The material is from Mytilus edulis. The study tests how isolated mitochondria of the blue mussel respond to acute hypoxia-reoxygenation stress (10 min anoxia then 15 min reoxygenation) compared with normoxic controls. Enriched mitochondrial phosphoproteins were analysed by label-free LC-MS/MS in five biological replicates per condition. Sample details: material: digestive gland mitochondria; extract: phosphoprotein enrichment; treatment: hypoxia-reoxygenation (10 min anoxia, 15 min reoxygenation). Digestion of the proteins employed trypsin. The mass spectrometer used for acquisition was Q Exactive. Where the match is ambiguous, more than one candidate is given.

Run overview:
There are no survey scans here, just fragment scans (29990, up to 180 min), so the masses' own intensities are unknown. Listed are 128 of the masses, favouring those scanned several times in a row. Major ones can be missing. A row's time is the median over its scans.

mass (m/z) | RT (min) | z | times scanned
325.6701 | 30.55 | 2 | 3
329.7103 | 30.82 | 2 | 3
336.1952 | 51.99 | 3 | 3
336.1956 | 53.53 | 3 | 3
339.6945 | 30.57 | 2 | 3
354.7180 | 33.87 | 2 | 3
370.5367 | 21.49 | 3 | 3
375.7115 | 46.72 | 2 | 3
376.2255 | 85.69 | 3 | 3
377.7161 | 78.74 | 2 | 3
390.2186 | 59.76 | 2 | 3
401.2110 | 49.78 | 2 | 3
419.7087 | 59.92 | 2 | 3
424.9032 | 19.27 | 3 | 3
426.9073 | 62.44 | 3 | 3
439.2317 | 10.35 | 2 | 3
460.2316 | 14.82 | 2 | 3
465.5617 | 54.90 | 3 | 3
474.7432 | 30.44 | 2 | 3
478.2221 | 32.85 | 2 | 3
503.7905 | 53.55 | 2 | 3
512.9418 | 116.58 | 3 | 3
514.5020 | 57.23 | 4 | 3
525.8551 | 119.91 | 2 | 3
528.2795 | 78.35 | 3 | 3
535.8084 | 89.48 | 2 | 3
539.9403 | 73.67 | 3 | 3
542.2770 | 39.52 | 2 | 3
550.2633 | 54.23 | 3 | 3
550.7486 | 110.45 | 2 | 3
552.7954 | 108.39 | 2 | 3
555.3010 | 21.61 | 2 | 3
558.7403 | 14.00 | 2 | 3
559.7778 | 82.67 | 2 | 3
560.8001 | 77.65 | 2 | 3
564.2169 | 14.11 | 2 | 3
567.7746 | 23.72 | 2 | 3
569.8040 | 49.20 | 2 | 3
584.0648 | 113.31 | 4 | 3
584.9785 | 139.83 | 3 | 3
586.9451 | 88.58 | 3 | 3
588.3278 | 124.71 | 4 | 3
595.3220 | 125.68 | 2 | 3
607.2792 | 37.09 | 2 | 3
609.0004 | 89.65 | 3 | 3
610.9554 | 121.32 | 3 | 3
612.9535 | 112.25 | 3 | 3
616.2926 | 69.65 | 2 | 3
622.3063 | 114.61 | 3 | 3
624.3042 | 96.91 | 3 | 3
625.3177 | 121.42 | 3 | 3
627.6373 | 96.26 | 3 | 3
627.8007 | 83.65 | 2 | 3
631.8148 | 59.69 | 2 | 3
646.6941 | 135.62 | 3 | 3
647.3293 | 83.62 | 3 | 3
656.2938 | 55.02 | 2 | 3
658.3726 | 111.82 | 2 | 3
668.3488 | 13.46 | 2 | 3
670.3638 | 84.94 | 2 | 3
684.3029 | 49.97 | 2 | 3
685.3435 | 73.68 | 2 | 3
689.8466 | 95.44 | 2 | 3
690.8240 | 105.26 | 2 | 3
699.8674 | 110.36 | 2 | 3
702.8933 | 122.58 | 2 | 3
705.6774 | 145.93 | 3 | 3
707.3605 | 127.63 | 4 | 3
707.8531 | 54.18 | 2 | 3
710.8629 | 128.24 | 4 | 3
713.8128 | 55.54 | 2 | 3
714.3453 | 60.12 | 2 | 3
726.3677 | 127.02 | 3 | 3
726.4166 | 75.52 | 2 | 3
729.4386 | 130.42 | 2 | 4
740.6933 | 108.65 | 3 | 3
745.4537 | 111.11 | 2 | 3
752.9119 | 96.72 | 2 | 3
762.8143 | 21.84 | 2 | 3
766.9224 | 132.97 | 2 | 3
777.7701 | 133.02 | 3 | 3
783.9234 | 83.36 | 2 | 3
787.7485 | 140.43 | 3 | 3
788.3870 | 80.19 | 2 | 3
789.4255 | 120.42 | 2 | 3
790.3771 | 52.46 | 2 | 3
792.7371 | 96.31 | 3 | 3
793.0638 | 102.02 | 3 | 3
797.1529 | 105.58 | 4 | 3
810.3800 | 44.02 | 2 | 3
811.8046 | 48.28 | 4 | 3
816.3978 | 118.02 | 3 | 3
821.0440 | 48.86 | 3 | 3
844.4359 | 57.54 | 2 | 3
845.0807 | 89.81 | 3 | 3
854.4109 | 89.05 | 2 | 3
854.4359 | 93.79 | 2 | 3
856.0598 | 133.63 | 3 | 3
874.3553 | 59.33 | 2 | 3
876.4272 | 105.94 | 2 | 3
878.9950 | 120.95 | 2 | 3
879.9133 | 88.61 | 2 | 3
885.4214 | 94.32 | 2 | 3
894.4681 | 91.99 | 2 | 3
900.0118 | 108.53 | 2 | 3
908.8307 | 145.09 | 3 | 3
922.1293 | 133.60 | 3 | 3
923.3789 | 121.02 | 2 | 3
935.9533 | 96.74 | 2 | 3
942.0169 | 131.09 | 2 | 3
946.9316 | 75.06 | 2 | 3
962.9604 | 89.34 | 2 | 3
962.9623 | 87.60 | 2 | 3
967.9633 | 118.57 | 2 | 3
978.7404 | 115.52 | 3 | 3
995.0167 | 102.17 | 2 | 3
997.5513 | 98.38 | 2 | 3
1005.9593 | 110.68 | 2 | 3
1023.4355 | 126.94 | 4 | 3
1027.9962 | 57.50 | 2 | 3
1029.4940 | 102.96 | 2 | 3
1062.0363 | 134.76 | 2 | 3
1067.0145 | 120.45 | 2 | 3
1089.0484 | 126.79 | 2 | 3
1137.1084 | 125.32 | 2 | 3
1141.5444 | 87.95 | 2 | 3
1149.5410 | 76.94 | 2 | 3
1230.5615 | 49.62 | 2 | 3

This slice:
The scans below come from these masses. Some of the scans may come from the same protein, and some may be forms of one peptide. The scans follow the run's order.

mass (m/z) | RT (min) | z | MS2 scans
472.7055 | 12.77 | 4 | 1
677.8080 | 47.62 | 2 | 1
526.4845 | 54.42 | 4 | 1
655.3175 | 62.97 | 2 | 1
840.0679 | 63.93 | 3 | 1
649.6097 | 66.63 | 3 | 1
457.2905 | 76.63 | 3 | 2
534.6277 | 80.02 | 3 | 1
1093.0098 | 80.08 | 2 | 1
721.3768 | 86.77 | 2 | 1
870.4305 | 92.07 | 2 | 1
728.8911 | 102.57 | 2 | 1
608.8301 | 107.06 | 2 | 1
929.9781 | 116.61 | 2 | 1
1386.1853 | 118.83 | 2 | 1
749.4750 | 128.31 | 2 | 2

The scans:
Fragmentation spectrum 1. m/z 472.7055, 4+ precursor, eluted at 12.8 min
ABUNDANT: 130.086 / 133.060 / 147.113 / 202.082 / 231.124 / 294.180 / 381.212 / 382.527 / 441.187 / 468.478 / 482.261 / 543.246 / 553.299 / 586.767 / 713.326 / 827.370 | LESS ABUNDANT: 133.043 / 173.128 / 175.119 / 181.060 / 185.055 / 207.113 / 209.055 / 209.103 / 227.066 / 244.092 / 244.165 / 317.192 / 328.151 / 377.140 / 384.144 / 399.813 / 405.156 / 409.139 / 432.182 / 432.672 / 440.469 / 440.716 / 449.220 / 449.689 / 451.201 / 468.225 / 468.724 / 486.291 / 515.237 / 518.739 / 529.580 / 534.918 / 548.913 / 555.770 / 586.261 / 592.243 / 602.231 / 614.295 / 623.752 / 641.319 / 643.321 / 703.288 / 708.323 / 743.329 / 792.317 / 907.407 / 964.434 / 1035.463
Likeliest peptide: DQDNDKHAHNC[Carbamidomethyl]ATSFK [likely, 75%]
Labelled peaks: 147.113 = y1 +K | 294.180 = y2 +F | 381.212 = y3 +S | 482.261 = y4 +T | 553.299 = y5 +A | 713.326 = y6 +C[Carbamidomethyl] | 827.370 = y7 +N | 964.434 = y8 +H | 1035.463 = y9 +A | 586.767 = y10(2+) +H | 708.323 = y12(2+) +DK | 548.913 = y14(3+) +DN | 244.092 = b2 +DQ | 130.086 = y1-17 | 227.066 = b2-17 | 209.103 = internal HA | 133.043 = imm. C(cam)

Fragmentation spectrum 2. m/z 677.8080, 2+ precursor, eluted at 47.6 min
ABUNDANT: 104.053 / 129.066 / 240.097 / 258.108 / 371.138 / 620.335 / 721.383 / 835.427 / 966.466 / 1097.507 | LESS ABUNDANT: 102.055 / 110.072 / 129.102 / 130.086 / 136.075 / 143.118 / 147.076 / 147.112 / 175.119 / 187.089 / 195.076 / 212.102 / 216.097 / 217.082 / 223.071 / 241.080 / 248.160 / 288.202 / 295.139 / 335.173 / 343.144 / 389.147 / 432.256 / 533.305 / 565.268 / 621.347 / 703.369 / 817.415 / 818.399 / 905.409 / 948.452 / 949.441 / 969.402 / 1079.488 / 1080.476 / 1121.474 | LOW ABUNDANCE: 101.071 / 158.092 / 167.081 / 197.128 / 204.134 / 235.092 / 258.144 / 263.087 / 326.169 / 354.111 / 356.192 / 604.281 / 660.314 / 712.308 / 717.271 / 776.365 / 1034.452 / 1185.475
Likeliest peptide: EQMMNTSTGSLR [confident, 99%]
Source protein: DLG1 (MEDL_20733, A0A8S3RHZ5)
Labelled peaks: 175.119 = y1 +R | 288.202 = y2 +L | 432.256 = y4 +GS | 533.305 = y5 +T | 620.335 = y6 +S | 721.383 = y7 +T | 835.427 = y8 +N | 966.466 = y9 +M | 1097.507 = y10 +M | 258.108 = b2 +EQ | 389.147 = b3 +M | 158.092 = y1-17 | 703.369 = y7-18 | 817.415 = y8-18 | 818.399 = y8-17 | 948.452 = y9-18 | 949.441 = y9-17 | 1079.488 = y10-18 | 1080.476 = y10-17 | 604.281 = y11-18(2+) | 240.097 = b2-18 | 241.080 = b2-17 | 371.138 = b3-18 | 717.271 = b6-18 | 102.055 = a1 | 216.097 = internal NT | 235.092 = internal MM-28 | 263.087 = internal MM | 101.071 = imm. Q | 104.053 = imm. M
Probably mixed in: GISEEQM[Oxidation]NEFR (2+), giving 258.144 = b3 | 712.308 = y5 | 969.402 = y7 | 1185.475 = y9

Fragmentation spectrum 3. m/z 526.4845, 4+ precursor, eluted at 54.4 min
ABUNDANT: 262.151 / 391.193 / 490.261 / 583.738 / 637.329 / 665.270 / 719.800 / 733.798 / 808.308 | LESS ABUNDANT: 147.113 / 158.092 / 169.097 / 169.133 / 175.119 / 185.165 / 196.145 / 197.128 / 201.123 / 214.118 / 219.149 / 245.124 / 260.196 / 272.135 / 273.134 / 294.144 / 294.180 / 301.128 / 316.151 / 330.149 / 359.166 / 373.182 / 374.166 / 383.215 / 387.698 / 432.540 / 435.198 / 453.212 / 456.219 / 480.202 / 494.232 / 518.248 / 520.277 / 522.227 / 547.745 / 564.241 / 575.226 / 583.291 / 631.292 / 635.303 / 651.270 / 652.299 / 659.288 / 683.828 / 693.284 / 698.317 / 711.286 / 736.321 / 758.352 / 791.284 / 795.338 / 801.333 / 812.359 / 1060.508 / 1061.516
Likeliest peptide: RDYEEDSRDYHFVESR [confident, 99%]
Source protein: DLG1 (MEDL_20733, A0A8S3RHZ5)
Labelled peaks: 175.119 = y1 +R | 262.151 = y2 +S | 391.193 = y3 +E | 490.261 = y4 +V | 637.329 = y5 +F | 387.698 = y6(2+) +H | 432.540 = y10(3+) | 272.135 = b2 +RD | 435.198 = b3 +Y | 564.241 = b4 +E | 693.284 = b5 +E | 808.308 = b6 +D | 583.738 = b9(2+) +SRD | 665.270 = b10(2+) +Y | 733.798 = b11(2+) +H | 158.092 = y1-17 | 245.124 = y2-17 | 373.182 = y3-18 | 374.166 = y3-17 | 791.284 = b6-17 | 575.226 = b9-17(2+) | 522.227 = prec-17(4+) | 273.134 = internal YH-28 | 301.128 = internal YH | 316.151 = internal VES | 359.166 = internal DSR

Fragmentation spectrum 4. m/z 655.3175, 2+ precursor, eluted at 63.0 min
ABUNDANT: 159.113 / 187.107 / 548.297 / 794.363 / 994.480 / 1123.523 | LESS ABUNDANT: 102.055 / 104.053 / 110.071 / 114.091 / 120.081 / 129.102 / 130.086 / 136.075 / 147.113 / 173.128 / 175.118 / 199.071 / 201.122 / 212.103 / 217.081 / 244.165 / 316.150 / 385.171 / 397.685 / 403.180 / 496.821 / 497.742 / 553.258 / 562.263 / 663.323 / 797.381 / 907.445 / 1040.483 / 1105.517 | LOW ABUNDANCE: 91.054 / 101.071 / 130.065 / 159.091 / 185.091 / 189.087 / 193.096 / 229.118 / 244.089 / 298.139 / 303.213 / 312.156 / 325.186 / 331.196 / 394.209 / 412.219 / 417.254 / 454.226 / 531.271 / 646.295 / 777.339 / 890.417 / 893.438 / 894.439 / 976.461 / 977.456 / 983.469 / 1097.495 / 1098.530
Likeliest peptide: SVESIMDMNKR [confident, 99%]
Source protein: DLG1 (MEDL_20733, A0A8S3RHZ5)
Labelled peaks: 175.118 = y1 +R | 303.213 = y2 +K | 417.254 = y3 +N | 548.297 = y4 +M | 663.323 = y5 +D | 794.363 = y6 +M | 397.685 = y6(2+) | 907.445 = y7 +I | 454.226 = y7(2+) | 994.480 = y8 +S | 497.742 = y8(2+) | 1123.523 = y9 +E | 562.263 = y9(2+) | 187.107 = b2 +SV | 316.150 = b3 +E | 403.180 = b4 +S | 531.271 = y4-17 | 646.295 = y5-17 | 777.339 = y6-17 | 890.417 = y7-17 | 976.461 = y8-18 | 977.456 = y8-17 | 1105.517 = y9-18 | 553.258 = y9-18(2+) | 298.139 = b3-18 | 385.171 = b4-18 | 159.113 = a2 | 173.128 = internal SI-28 | 189.087 = internal ES-28 | 199.071 = internal ES-18 | 201.122 = internal SI | 217.081 = internal ES | 229.118 = internal VE | 102.055 = imm. E | 104.053 = imm. M

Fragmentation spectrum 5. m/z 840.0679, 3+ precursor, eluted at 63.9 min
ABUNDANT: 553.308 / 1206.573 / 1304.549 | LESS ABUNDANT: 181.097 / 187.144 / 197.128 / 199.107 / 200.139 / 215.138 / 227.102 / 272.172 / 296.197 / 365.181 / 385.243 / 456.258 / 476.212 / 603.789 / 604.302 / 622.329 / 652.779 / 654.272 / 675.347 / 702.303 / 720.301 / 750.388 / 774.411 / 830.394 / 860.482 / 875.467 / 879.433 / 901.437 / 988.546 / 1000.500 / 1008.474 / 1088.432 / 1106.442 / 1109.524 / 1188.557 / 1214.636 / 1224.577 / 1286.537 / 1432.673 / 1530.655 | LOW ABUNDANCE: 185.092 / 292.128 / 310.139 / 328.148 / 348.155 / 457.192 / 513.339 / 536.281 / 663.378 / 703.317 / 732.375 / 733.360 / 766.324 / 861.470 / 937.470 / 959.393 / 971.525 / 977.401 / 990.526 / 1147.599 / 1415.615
Likeliest peptide: LTVAKPSYQPEPTEEQS[Phospho]PPSPR [confident, 99%]
Source protein: DLG1 (MEDL_20733, A0A8S3RHZ5)
Labelled peaks: 272.172 = y2 +PR | 456.258 = y4 +PS | 553.308 = y5 +P | 720.301 = y6 +S[Phospho] | 977.401 = y8 +EQ | 1106.442 = y9 +E | 1304.549 = y11 +PT | 652.779 = y11(2+) | 1530.655 = y13 +PE | 215.138 = b2 +LT | 385.243 = b4 +VA | 513.339 = b5 +K | 860.482 = b8 +PSY | 988.546 = b9 +Q | 1214.636 = b11 +PE | 536.281 = y5-17 | 622.329 = y6-98 | 702.303 = y6-18 | 750.388 = y7-98 | 879.433 = y8-98 | 959.393 = y8-18 | 1008.474 = y9-98 | 1088.432 = y9-18 | 1109.524 = y10-98 | 1206.573 = y11-98 | 1286.537 = y11-18 | 603.789 = y11-98(2+) | 1432.673 = y13-98 | 197.128 = b2-18 | 296.197 = b3-18 | 971.525 = b9-17 | 187.144 = a2 | 181.097 = internal PT-18 | 185.092 = internal PS | 199.107 = internal PT | 200.139 = internal AK | 227.102 = internal PE | 292.128 = internal YQ | 310.139 = internal EPT-18 | 328.148 = internal EPT | 348.155 = internal PSY | 457.192 = internal EPTE | 476.212 = internal PSYQ

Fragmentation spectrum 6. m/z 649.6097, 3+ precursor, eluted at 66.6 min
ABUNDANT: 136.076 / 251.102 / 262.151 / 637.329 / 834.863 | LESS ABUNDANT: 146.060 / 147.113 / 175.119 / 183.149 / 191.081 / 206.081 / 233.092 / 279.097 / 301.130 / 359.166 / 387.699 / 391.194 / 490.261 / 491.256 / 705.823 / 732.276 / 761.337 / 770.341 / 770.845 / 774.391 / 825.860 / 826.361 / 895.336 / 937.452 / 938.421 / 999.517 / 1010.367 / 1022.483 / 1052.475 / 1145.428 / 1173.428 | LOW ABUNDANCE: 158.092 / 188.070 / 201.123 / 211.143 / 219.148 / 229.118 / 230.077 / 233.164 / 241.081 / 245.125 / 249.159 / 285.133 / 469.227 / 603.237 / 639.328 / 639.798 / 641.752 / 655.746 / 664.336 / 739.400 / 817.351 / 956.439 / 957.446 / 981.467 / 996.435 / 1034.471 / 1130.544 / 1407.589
Relative to scan 3, the neutral mass is about 156.10 Da lighter. Recurring here: scan 3's y1, y2, y3, y4, y5 and y6(2+). Moved by the same mass, divided by the ion's charge: scan 3's b3 to 279.097 (b2 here), b11(2+) to 655.746 (b10(2+) here).
Likeliest peptide: DYEEDSRDYHFVESR [confident, 99%]
Source protein: DLG1 (MEDL_20733, A0A8S3RHZ5)
Labelled peaks: 175.119 = y1 +R | 262.151 = y2 +S | 391.194 = y3 +E | 490.261 = y4 +V | 637.329 = y5 +F | 774.391 = y6 +H | 387.699 = y6(2+) | 937.452 = y7 +Y | 469.227 = y7(2+) | 1052.475 = y8 +D | 705.823 = y11(2+) +DSR | 770.341 = y12(2+) +E | 834.863 = y13(2+) +E | 279.097 = b2 +DY | 895.336 = b7 | 1010.367 = b8 +D | 1173.428 = b9 +Y | 655.746 = b10(2+) +H | 158.092 = y1-17 | 245.125 = y2-17 | 1034.471 = y8-18 | 639.798 = y10-17(2+) | 761.337 = y12-18(2+) | 825.860 = y13-18(2+) | 826.361 = y13-17(2+) | 251.102 = a2 | 1145.428 = a9 | 201.123 = internal VE-28 | 229.118 = internal VE | 285.133 = internal HF | 301.130 = internal YH | 359.166 = internal DSR | 136.076 = imm. Y | 770.845 = y12(2+) M+1

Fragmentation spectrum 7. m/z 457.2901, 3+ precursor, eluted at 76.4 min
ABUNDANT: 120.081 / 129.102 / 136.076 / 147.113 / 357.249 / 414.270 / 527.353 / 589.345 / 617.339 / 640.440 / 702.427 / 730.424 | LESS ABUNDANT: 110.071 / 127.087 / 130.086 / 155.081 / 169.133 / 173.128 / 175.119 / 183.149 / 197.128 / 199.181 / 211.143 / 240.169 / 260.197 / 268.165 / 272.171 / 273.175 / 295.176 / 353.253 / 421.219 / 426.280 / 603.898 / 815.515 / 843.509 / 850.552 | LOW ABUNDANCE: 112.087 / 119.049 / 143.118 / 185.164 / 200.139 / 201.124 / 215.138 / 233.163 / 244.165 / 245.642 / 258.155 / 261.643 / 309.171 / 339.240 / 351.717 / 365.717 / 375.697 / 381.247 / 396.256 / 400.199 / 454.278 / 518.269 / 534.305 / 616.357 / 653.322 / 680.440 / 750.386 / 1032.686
Likeliest peptide: YTRPVIILGPLK [confident, 99%]
Source protein: DLG1 (MEDL_20733, A0A8S3RHZ5)
Labelled peaks: 147.113 = y1 +K | 260.197 = y2 +L | 357.249 = y3 +P | 414.270 = y4 +G | 527.353 = y5 +L | 640.440 = y6 +I | 603.898 = y11(2+) | 421.219 = b3 +YTR | 518.269 = b4 +P | 617.339 = b5 +V | 309.171 = b5(2+) | 730.424 = b6 +I | 365.717 = b6(2+) | 843.509 = b7 +I | 129.102 = y1-18 | 130.086 = y1-17 | 339.240 = y3-18 | 589.345 = a5 | 702.427 = a6 | 815.515 = a7 | 127.087 = internal GP-28 | 155.081 = internal GP | 169.133 = internal PV-28 | 183.149 = internal PL-28 | 197.128 = internal PV | 211.143 = internal PL | 258.155 = internal TR | 268.165 = internal LGP | 381.247 = internal ILGP | 454.278 = internal TRPV | 112.087 = imm. R-17 | 136.076 = imm. Y

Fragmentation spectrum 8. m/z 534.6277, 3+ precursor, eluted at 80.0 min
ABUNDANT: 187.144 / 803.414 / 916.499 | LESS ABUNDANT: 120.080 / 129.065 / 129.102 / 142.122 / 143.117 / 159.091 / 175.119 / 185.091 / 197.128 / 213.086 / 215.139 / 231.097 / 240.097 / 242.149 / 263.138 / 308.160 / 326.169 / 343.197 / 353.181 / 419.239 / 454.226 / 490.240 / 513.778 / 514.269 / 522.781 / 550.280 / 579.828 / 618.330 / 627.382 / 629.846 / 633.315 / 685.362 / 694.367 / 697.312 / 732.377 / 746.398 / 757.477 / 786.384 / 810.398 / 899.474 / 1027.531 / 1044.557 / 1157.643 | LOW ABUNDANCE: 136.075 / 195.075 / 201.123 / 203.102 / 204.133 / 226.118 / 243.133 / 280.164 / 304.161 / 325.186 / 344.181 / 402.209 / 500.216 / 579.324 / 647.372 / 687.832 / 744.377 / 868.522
Likeliest peptide: TLETLQIANKWER [confident, 99%]
Source protein: DLG1 (MEDL_20733, A0A8S3RHZ5)
Labelled peaks: 175.119 = y1 +R | 304.161 = y2 +E | 490.240 = y3 +W | 618.330 = y4 +K | 732.377 = y5 +N | 803.414 = y6 +A | 402.209 = y6(2+) | 916.499 = y7 +I | 1044.557 = y8 +Q | 522.781 = y8(2+) | 1157.643 = y9 +L | 579.324 = y9(2+) | 629.846 = y10(2+) +T | 694.367 = y11(2+) +E | 215.139 = b2 +TL | 344.181 = b3 +E | 786.384 = y6-17 | 899.474 = y7-17 | 1027.531 = y8-17 | 513.778 = y8-18(2+) | 514.269 = y8-17(2+) | 685.362 = y11-18(2+) | 197.128 = b2-18 | 326.169 = b3-18 | 187.144 = a2 | 203.102 = internal ET-28 | 213.086 = internal ET-18 | 231.097 = internal ET | 242.149 = internal LQ | 243.133 = internal LE | 325.186 = internal TLQ-18 | 343.197 = internal TLQ | 159.091 = imm. W | 579.828 = y9(2+) M+1

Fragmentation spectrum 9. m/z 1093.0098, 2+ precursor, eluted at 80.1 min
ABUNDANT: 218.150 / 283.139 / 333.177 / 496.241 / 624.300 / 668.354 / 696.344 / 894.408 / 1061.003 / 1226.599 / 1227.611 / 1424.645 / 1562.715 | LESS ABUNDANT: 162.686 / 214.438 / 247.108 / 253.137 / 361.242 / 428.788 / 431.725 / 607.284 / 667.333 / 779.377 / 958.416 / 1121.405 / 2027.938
Likeliest peptide: unidentified
Several fragments fit a peptide of similar m/z: GPQLYHM[Oxidation]DPSGTFIQYDAK (2+), giving 218.150 = y2 | 283.139 = b3 | 333.177 = y3 | 496.241 = y4 | 624.300 = y5 | 696.344 = b6 | 1226.599 = y11

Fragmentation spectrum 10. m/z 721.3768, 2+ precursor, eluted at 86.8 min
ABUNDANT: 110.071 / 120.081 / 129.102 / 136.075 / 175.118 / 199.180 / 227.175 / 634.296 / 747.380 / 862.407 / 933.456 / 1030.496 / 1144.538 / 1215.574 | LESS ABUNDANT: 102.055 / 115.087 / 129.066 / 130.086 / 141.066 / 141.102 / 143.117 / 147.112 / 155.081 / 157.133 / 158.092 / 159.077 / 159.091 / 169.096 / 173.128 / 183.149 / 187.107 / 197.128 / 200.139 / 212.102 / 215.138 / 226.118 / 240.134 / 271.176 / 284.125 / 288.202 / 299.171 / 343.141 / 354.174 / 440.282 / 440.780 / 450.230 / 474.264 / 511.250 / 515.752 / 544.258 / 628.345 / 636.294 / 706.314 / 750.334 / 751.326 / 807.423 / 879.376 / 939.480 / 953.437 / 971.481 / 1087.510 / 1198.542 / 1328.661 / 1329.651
Likeliest peptide: ILAGGPADLC[Carbamidomethyl]GELR [confident, 99%]
Source protein: DLG1 (MEDL_20733, A0A8S3RHZ5)
Labelled peaks: 175.118 = y1 +R | 288.202 = y2 +L | 474.264 = y4 +GE | 634.296 = y5 +C[Carbamidomethyl] | 747.380 = y6 +L | 862.407 = y7 +D | 1030.496 = y9 +PA | 515.752 = y9(2+) | 1087.510 = y10 +G | 544.258 = y10(2+) | 1144.538 = y11 +G | 1215.574 = y12 +A | 1328.661 = y13 +L | 227.175 = b2 +IL | 158.092 = y1-17 | 271.176 = y2-17 | 1198.542 = y12-17 | 199.180 = a2 | 129.066 = internal AG | 141.102 = internal PA-28 | 155.081 = internal GP | 169.096 = internal PA | 212.102 = internal GGP | 226.118 = internal GPA | 284.125 = internal PAD | 299.171 = internal LAGG | 102.055 = imm. E

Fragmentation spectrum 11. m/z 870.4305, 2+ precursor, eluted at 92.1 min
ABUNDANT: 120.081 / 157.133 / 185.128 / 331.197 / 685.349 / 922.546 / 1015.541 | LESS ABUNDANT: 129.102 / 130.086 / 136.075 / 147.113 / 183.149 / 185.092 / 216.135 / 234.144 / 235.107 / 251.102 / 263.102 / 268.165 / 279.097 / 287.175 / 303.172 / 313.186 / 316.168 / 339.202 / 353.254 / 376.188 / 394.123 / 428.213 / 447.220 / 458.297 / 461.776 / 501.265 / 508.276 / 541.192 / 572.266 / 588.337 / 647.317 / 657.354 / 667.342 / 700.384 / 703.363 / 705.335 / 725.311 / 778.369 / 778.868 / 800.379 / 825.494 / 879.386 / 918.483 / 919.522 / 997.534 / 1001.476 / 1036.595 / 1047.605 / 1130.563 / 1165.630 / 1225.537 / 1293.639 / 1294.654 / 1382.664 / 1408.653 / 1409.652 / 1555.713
Likeliest peptide: ALFDYDPSKDSGLPSK [confident, 99%]
Source protein: DLG1 (MEDL_20733, A0A8S3RHZ5)
Labelled peaks: 147.113 = y1 +K | 234.144 = y2 +S | 331.197 = y3 +P | 588.337 = y6 +SGL | 703.363 = y7 +D | 918.483 = y9 +SK | 1015.541 = y10 +P | 508.276 = y10(2+) | 1130.563 = y11 +D | 1293.639 = y12 +Y | 647.317 = y12(2+) | 1408.653 = y13 +D | 1555.713 = y14 +F | 778.369 = y14(2+) | 185.128 = b2 +AL | 447.220 = b4 +FD | 725.311 = b6 +YD | 1409.652 = b13 | 705.335 = b13(2+) | 129.102 = y1-18 | 130.086 = y1-17 | 216.135 = y2-18 | 313.186 = y3-18 | 685.349 = y7-18 | 997.534 = y10-18 | 157.133 = a2 | 185.092 = internal PS | 235.107 = internal FD-28 | 251.102 = internal DY-28 | 263.102 = internal FD | 268.165 = internal GLP | 279.097 = internal DY | 376.188 = internal LFD | 394.123 = internal DYD | 428.213 = internal DPSK | 541.192 = internal FDYD | 572.266 = internal PSKDSG | 120.081 = imm. F | 136.075 = imm. Y | 778.868 = y14(2+) M+1 | 1294.654 = y12 M+1

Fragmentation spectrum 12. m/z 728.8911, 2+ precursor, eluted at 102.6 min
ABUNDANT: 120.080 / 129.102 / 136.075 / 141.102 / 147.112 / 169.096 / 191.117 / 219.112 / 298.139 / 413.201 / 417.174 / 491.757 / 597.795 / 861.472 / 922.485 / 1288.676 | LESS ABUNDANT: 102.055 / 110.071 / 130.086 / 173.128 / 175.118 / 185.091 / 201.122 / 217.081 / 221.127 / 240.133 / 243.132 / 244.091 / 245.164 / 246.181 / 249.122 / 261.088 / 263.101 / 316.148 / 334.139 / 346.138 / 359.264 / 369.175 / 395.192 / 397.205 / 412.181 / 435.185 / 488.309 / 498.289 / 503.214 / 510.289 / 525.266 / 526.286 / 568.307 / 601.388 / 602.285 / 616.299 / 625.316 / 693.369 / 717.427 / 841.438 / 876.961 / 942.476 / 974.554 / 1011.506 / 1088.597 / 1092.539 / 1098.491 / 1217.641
Likeliest peptide: APAENIMELELVK [confident, 99%]
Source protein: DLG1 (MEDL_20733, A0A8S3RHZ5)
Labelled peaks: 147.112 = y1 +K | 246.181 = y2 +V | 359.264 = y3 +L | 488.309 = y4 +E | 601.388 = y5 +L | 861.472 = y7 +ME | 974.554 = y8 +I | 1088.597 = y9 +N | 1217.641 = y10 +E | 1288.676 = y11 +A | 693.369 = y12(2+) +P | 169.096 = b2 +AP | 240.133 = b3 +A | 369.175 = b4 +E | 129.102 = y1-18 | 130.086 = y1-17 | 141.102 = a2 | 298.139 = internal PAE | 412.181 = internal PAEN | 503.214 = internal MELE | 525.266 = internal PAENI | 102.055 = imm. E
Probably mixed in: AFDTVPSIDIYSK (2+), giving 219.112 = b2 | 334.139 = b3 | 397.205 = y3 | 435.185 = b4 | 510.289 = y4 | 625.316 = y5 | 922.485 = y8

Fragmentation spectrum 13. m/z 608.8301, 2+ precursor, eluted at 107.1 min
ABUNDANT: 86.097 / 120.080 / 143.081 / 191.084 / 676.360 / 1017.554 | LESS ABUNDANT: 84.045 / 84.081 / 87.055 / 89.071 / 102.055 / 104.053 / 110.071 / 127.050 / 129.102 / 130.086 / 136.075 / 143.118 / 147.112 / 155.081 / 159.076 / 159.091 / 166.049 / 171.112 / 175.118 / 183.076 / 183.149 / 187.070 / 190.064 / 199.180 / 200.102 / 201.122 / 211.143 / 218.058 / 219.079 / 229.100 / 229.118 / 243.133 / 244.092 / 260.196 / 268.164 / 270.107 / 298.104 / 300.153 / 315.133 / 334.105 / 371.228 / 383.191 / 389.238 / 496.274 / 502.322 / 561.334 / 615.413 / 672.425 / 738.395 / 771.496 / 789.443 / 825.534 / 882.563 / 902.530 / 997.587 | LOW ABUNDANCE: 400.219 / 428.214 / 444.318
Likeliest peptide: AQDLIDALTTR [confident, 99%]
Source protein: MYO7A (MEDL_20676, A0A8S3RCS0)
Labelled peaks: 175.118 = y1 +R | 561.334 = y5 | 676.360 = y6 +D | 789.443 = y7 +I | 902.530 = y8 +L | 1017.554 = y9 +D | 200.102 = b2 +AQ | 315.133 = b3 +D | 428.214 = b4 +L | 183.076 = b2-17 | 298.104 = b3-17 | 400.219 = a4 | 300.153 = internal IDA | 84.045 = imm. Q-17 | 86.097 = imm. L/I

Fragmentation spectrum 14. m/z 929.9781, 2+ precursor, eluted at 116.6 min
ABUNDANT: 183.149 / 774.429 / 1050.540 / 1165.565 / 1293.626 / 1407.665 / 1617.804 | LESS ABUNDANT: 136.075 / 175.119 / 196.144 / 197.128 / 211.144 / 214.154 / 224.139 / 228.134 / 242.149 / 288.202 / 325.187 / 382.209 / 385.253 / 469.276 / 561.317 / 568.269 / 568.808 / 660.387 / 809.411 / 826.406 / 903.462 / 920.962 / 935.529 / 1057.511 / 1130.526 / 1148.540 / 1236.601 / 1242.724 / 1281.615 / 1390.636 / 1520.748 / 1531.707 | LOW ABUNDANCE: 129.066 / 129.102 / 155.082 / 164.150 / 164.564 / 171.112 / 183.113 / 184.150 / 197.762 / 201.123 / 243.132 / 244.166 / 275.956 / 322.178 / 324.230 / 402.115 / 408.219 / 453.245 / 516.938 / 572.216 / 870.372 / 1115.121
Likeliest peptide: QLWHGFSVDALDSINR selected as M+1 [unlikely, 30%]
Source protein: Poly [ADP-ribose] polymerase (MEDL_45106, A0A8S3TRK1), if the peptide is right
Labelled peaks: 175.119 = y1 +R | 903.462 = y8 | 1236.601 = y11 +FSV | 1293.626 = y12 +G | 242.149 = b2 +QL | 224.139 = b2-18 | 214.154 = a2 | 920.962 = prec-17(2+)

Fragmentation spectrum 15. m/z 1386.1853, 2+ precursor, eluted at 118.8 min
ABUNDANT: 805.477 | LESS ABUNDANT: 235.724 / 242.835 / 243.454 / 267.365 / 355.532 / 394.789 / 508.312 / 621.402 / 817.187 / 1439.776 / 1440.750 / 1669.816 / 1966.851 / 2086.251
Likeliest peptide: GNTGLGFSIAGGADNPHIGDDPSIFITK [possible, 60%]
Source protein: DLG1 (MEDL_20733, A0A8S3RHZ5), if the peptide is right
Labelled peaks: 508.312 = y4 | 621.402 = y5 +I | 805.477 = y7 +PS | 1439.776 = y13 | 1966.851 = b21

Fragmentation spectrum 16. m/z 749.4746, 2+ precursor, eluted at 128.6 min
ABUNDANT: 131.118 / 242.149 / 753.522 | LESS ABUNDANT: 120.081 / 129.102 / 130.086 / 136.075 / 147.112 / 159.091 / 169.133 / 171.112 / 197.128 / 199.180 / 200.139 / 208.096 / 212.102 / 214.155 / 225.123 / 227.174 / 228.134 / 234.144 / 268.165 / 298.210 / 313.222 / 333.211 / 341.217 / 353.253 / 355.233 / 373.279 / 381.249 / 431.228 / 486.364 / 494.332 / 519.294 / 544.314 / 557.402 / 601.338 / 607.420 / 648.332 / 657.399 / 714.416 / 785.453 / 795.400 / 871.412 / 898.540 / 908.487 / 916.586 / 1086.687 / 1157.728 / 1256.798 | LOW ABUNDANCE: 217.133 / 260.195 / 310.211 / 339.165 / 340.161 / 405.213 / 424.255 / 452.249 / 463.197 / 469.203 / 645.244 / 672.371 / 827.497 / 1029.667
Likeliest peptide: LQVAGLYPVAILIK [confident, 99%]
Source protein: DLG1 (MEDL_20733, A0A8S3RHZ5)
Labelled peaks: 147.112 = y1 +K | 260.195 = y2 +I | 373.279 = y3 +L | 486.364 = y4 +I | 557.402 = y5 +A | 753.522 = y7 +PV | 916.586 = y8 +Y | 1029.667 = y9 +L | 1086.687 = y10 +G | 1157.728 = y11 +A | 1256.798 = y12 +V | 242.149 = b2 +LQ | 341.217 = b3 +V | 129.102 = y1-18 | 130.086 = y1-17 | 225.123 = b2-17 | 452.249 = b5-17 | 214.155 = a2 | 313.222 = a3 | 169.133 = internal PV-28 | 171.112 = internal VA | 197.128 = internal PV | 199.180 = internal IL-28 | 200.139 = internal QV-28 | 227.174 = internal IL | 228.134 = internal QV | 268.165 = internal PVA | 298.210 = internal AIL | 381.249 = internal PVAI | 405.213 = internal AGLY | 431.228 = internal GLYP | 494.332 = internal PVAIL | 607.420 = internal PVAILI | 136.075 = imm. Y

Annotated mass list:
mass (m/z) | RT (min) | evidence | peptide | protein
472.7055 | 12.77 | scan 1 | DQDNDKHAHNC[Carbamidomethyl]ATSFK (uncertain) | -
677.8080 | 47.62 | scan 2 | EQMMNTSTGSLR | DLG1 (A0A8S3RHZ5)
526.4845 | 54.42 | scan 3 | RDYEEDSRDYHFVESR | DLG1 (A0A8S3RHZ5)
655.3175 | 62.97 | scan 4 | SVESIMDMNKR | DLG1 (A0A8S3RHZ5)
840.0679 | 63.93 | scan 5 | LTVAKPSYQPEPTEEQS[Phospho]PPSPR | DLG1 (A0A8S3RHZ5)
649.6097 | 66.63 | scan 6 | DYEEDSRDYHFVESR | DLG1 (A0A8S3RHZ5)
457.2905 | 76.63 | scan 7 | YTRPVIILGPLK | DLG1 (A0A8S3RHZ5)
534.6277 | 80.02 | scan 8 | TLETLQIANKWER | DLG1 (A0A8S3RHZ5)
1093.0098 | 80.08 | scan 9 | unassigned | -
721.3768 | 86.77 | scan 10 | ILAGGPADLC[Carbamidomethyl]GELR | DLG1 (A0A8S3RHZ5)
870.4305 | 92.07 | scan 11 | ALFDYDPSKDSGLPSK | DLG1 (A0A8S3RHZ5)
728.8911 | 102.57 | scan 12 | APAENIMELELVK | DLG1 (A0A8S3RHZ5)
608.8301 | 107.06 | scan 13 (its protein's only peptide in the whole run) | AQDLIDALTTR | MYO7A (A0A8S3RCS0) (rests on one peptide)
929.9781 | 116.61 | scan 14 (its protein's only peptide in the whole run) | QLWHGFSVDALDSINR selected as M+1 (only a guess) | Poly [ADP-ribose] polymerase (A0A8S3TRK1), if the peptide is right (rests on one peptide)
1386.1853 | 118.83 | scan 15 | GNTGLGFSIAGGADNPHIGDDPSIFITK (uncertain) | DLG1 (A0A8S3RHZ5), if the peptide is right
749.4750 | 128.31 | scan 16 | LQVAGLYPVAILIK | DLG1 (A0A8S3RHZ5)

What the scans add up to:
- Scans 2, 3, 4, 5, 6, 7, 8, 10, 11, 12 and 16: 11 peptides of DLG1 (MEDL_20733, A0A8S3RHZ5). These scans cover residues 71-83, 270-282, 358-379, 457-470, 525-536, 547-562, 695-706, 733-748, 800-813 and 816-826 of its 886 residues. Scan 15 may belong here too.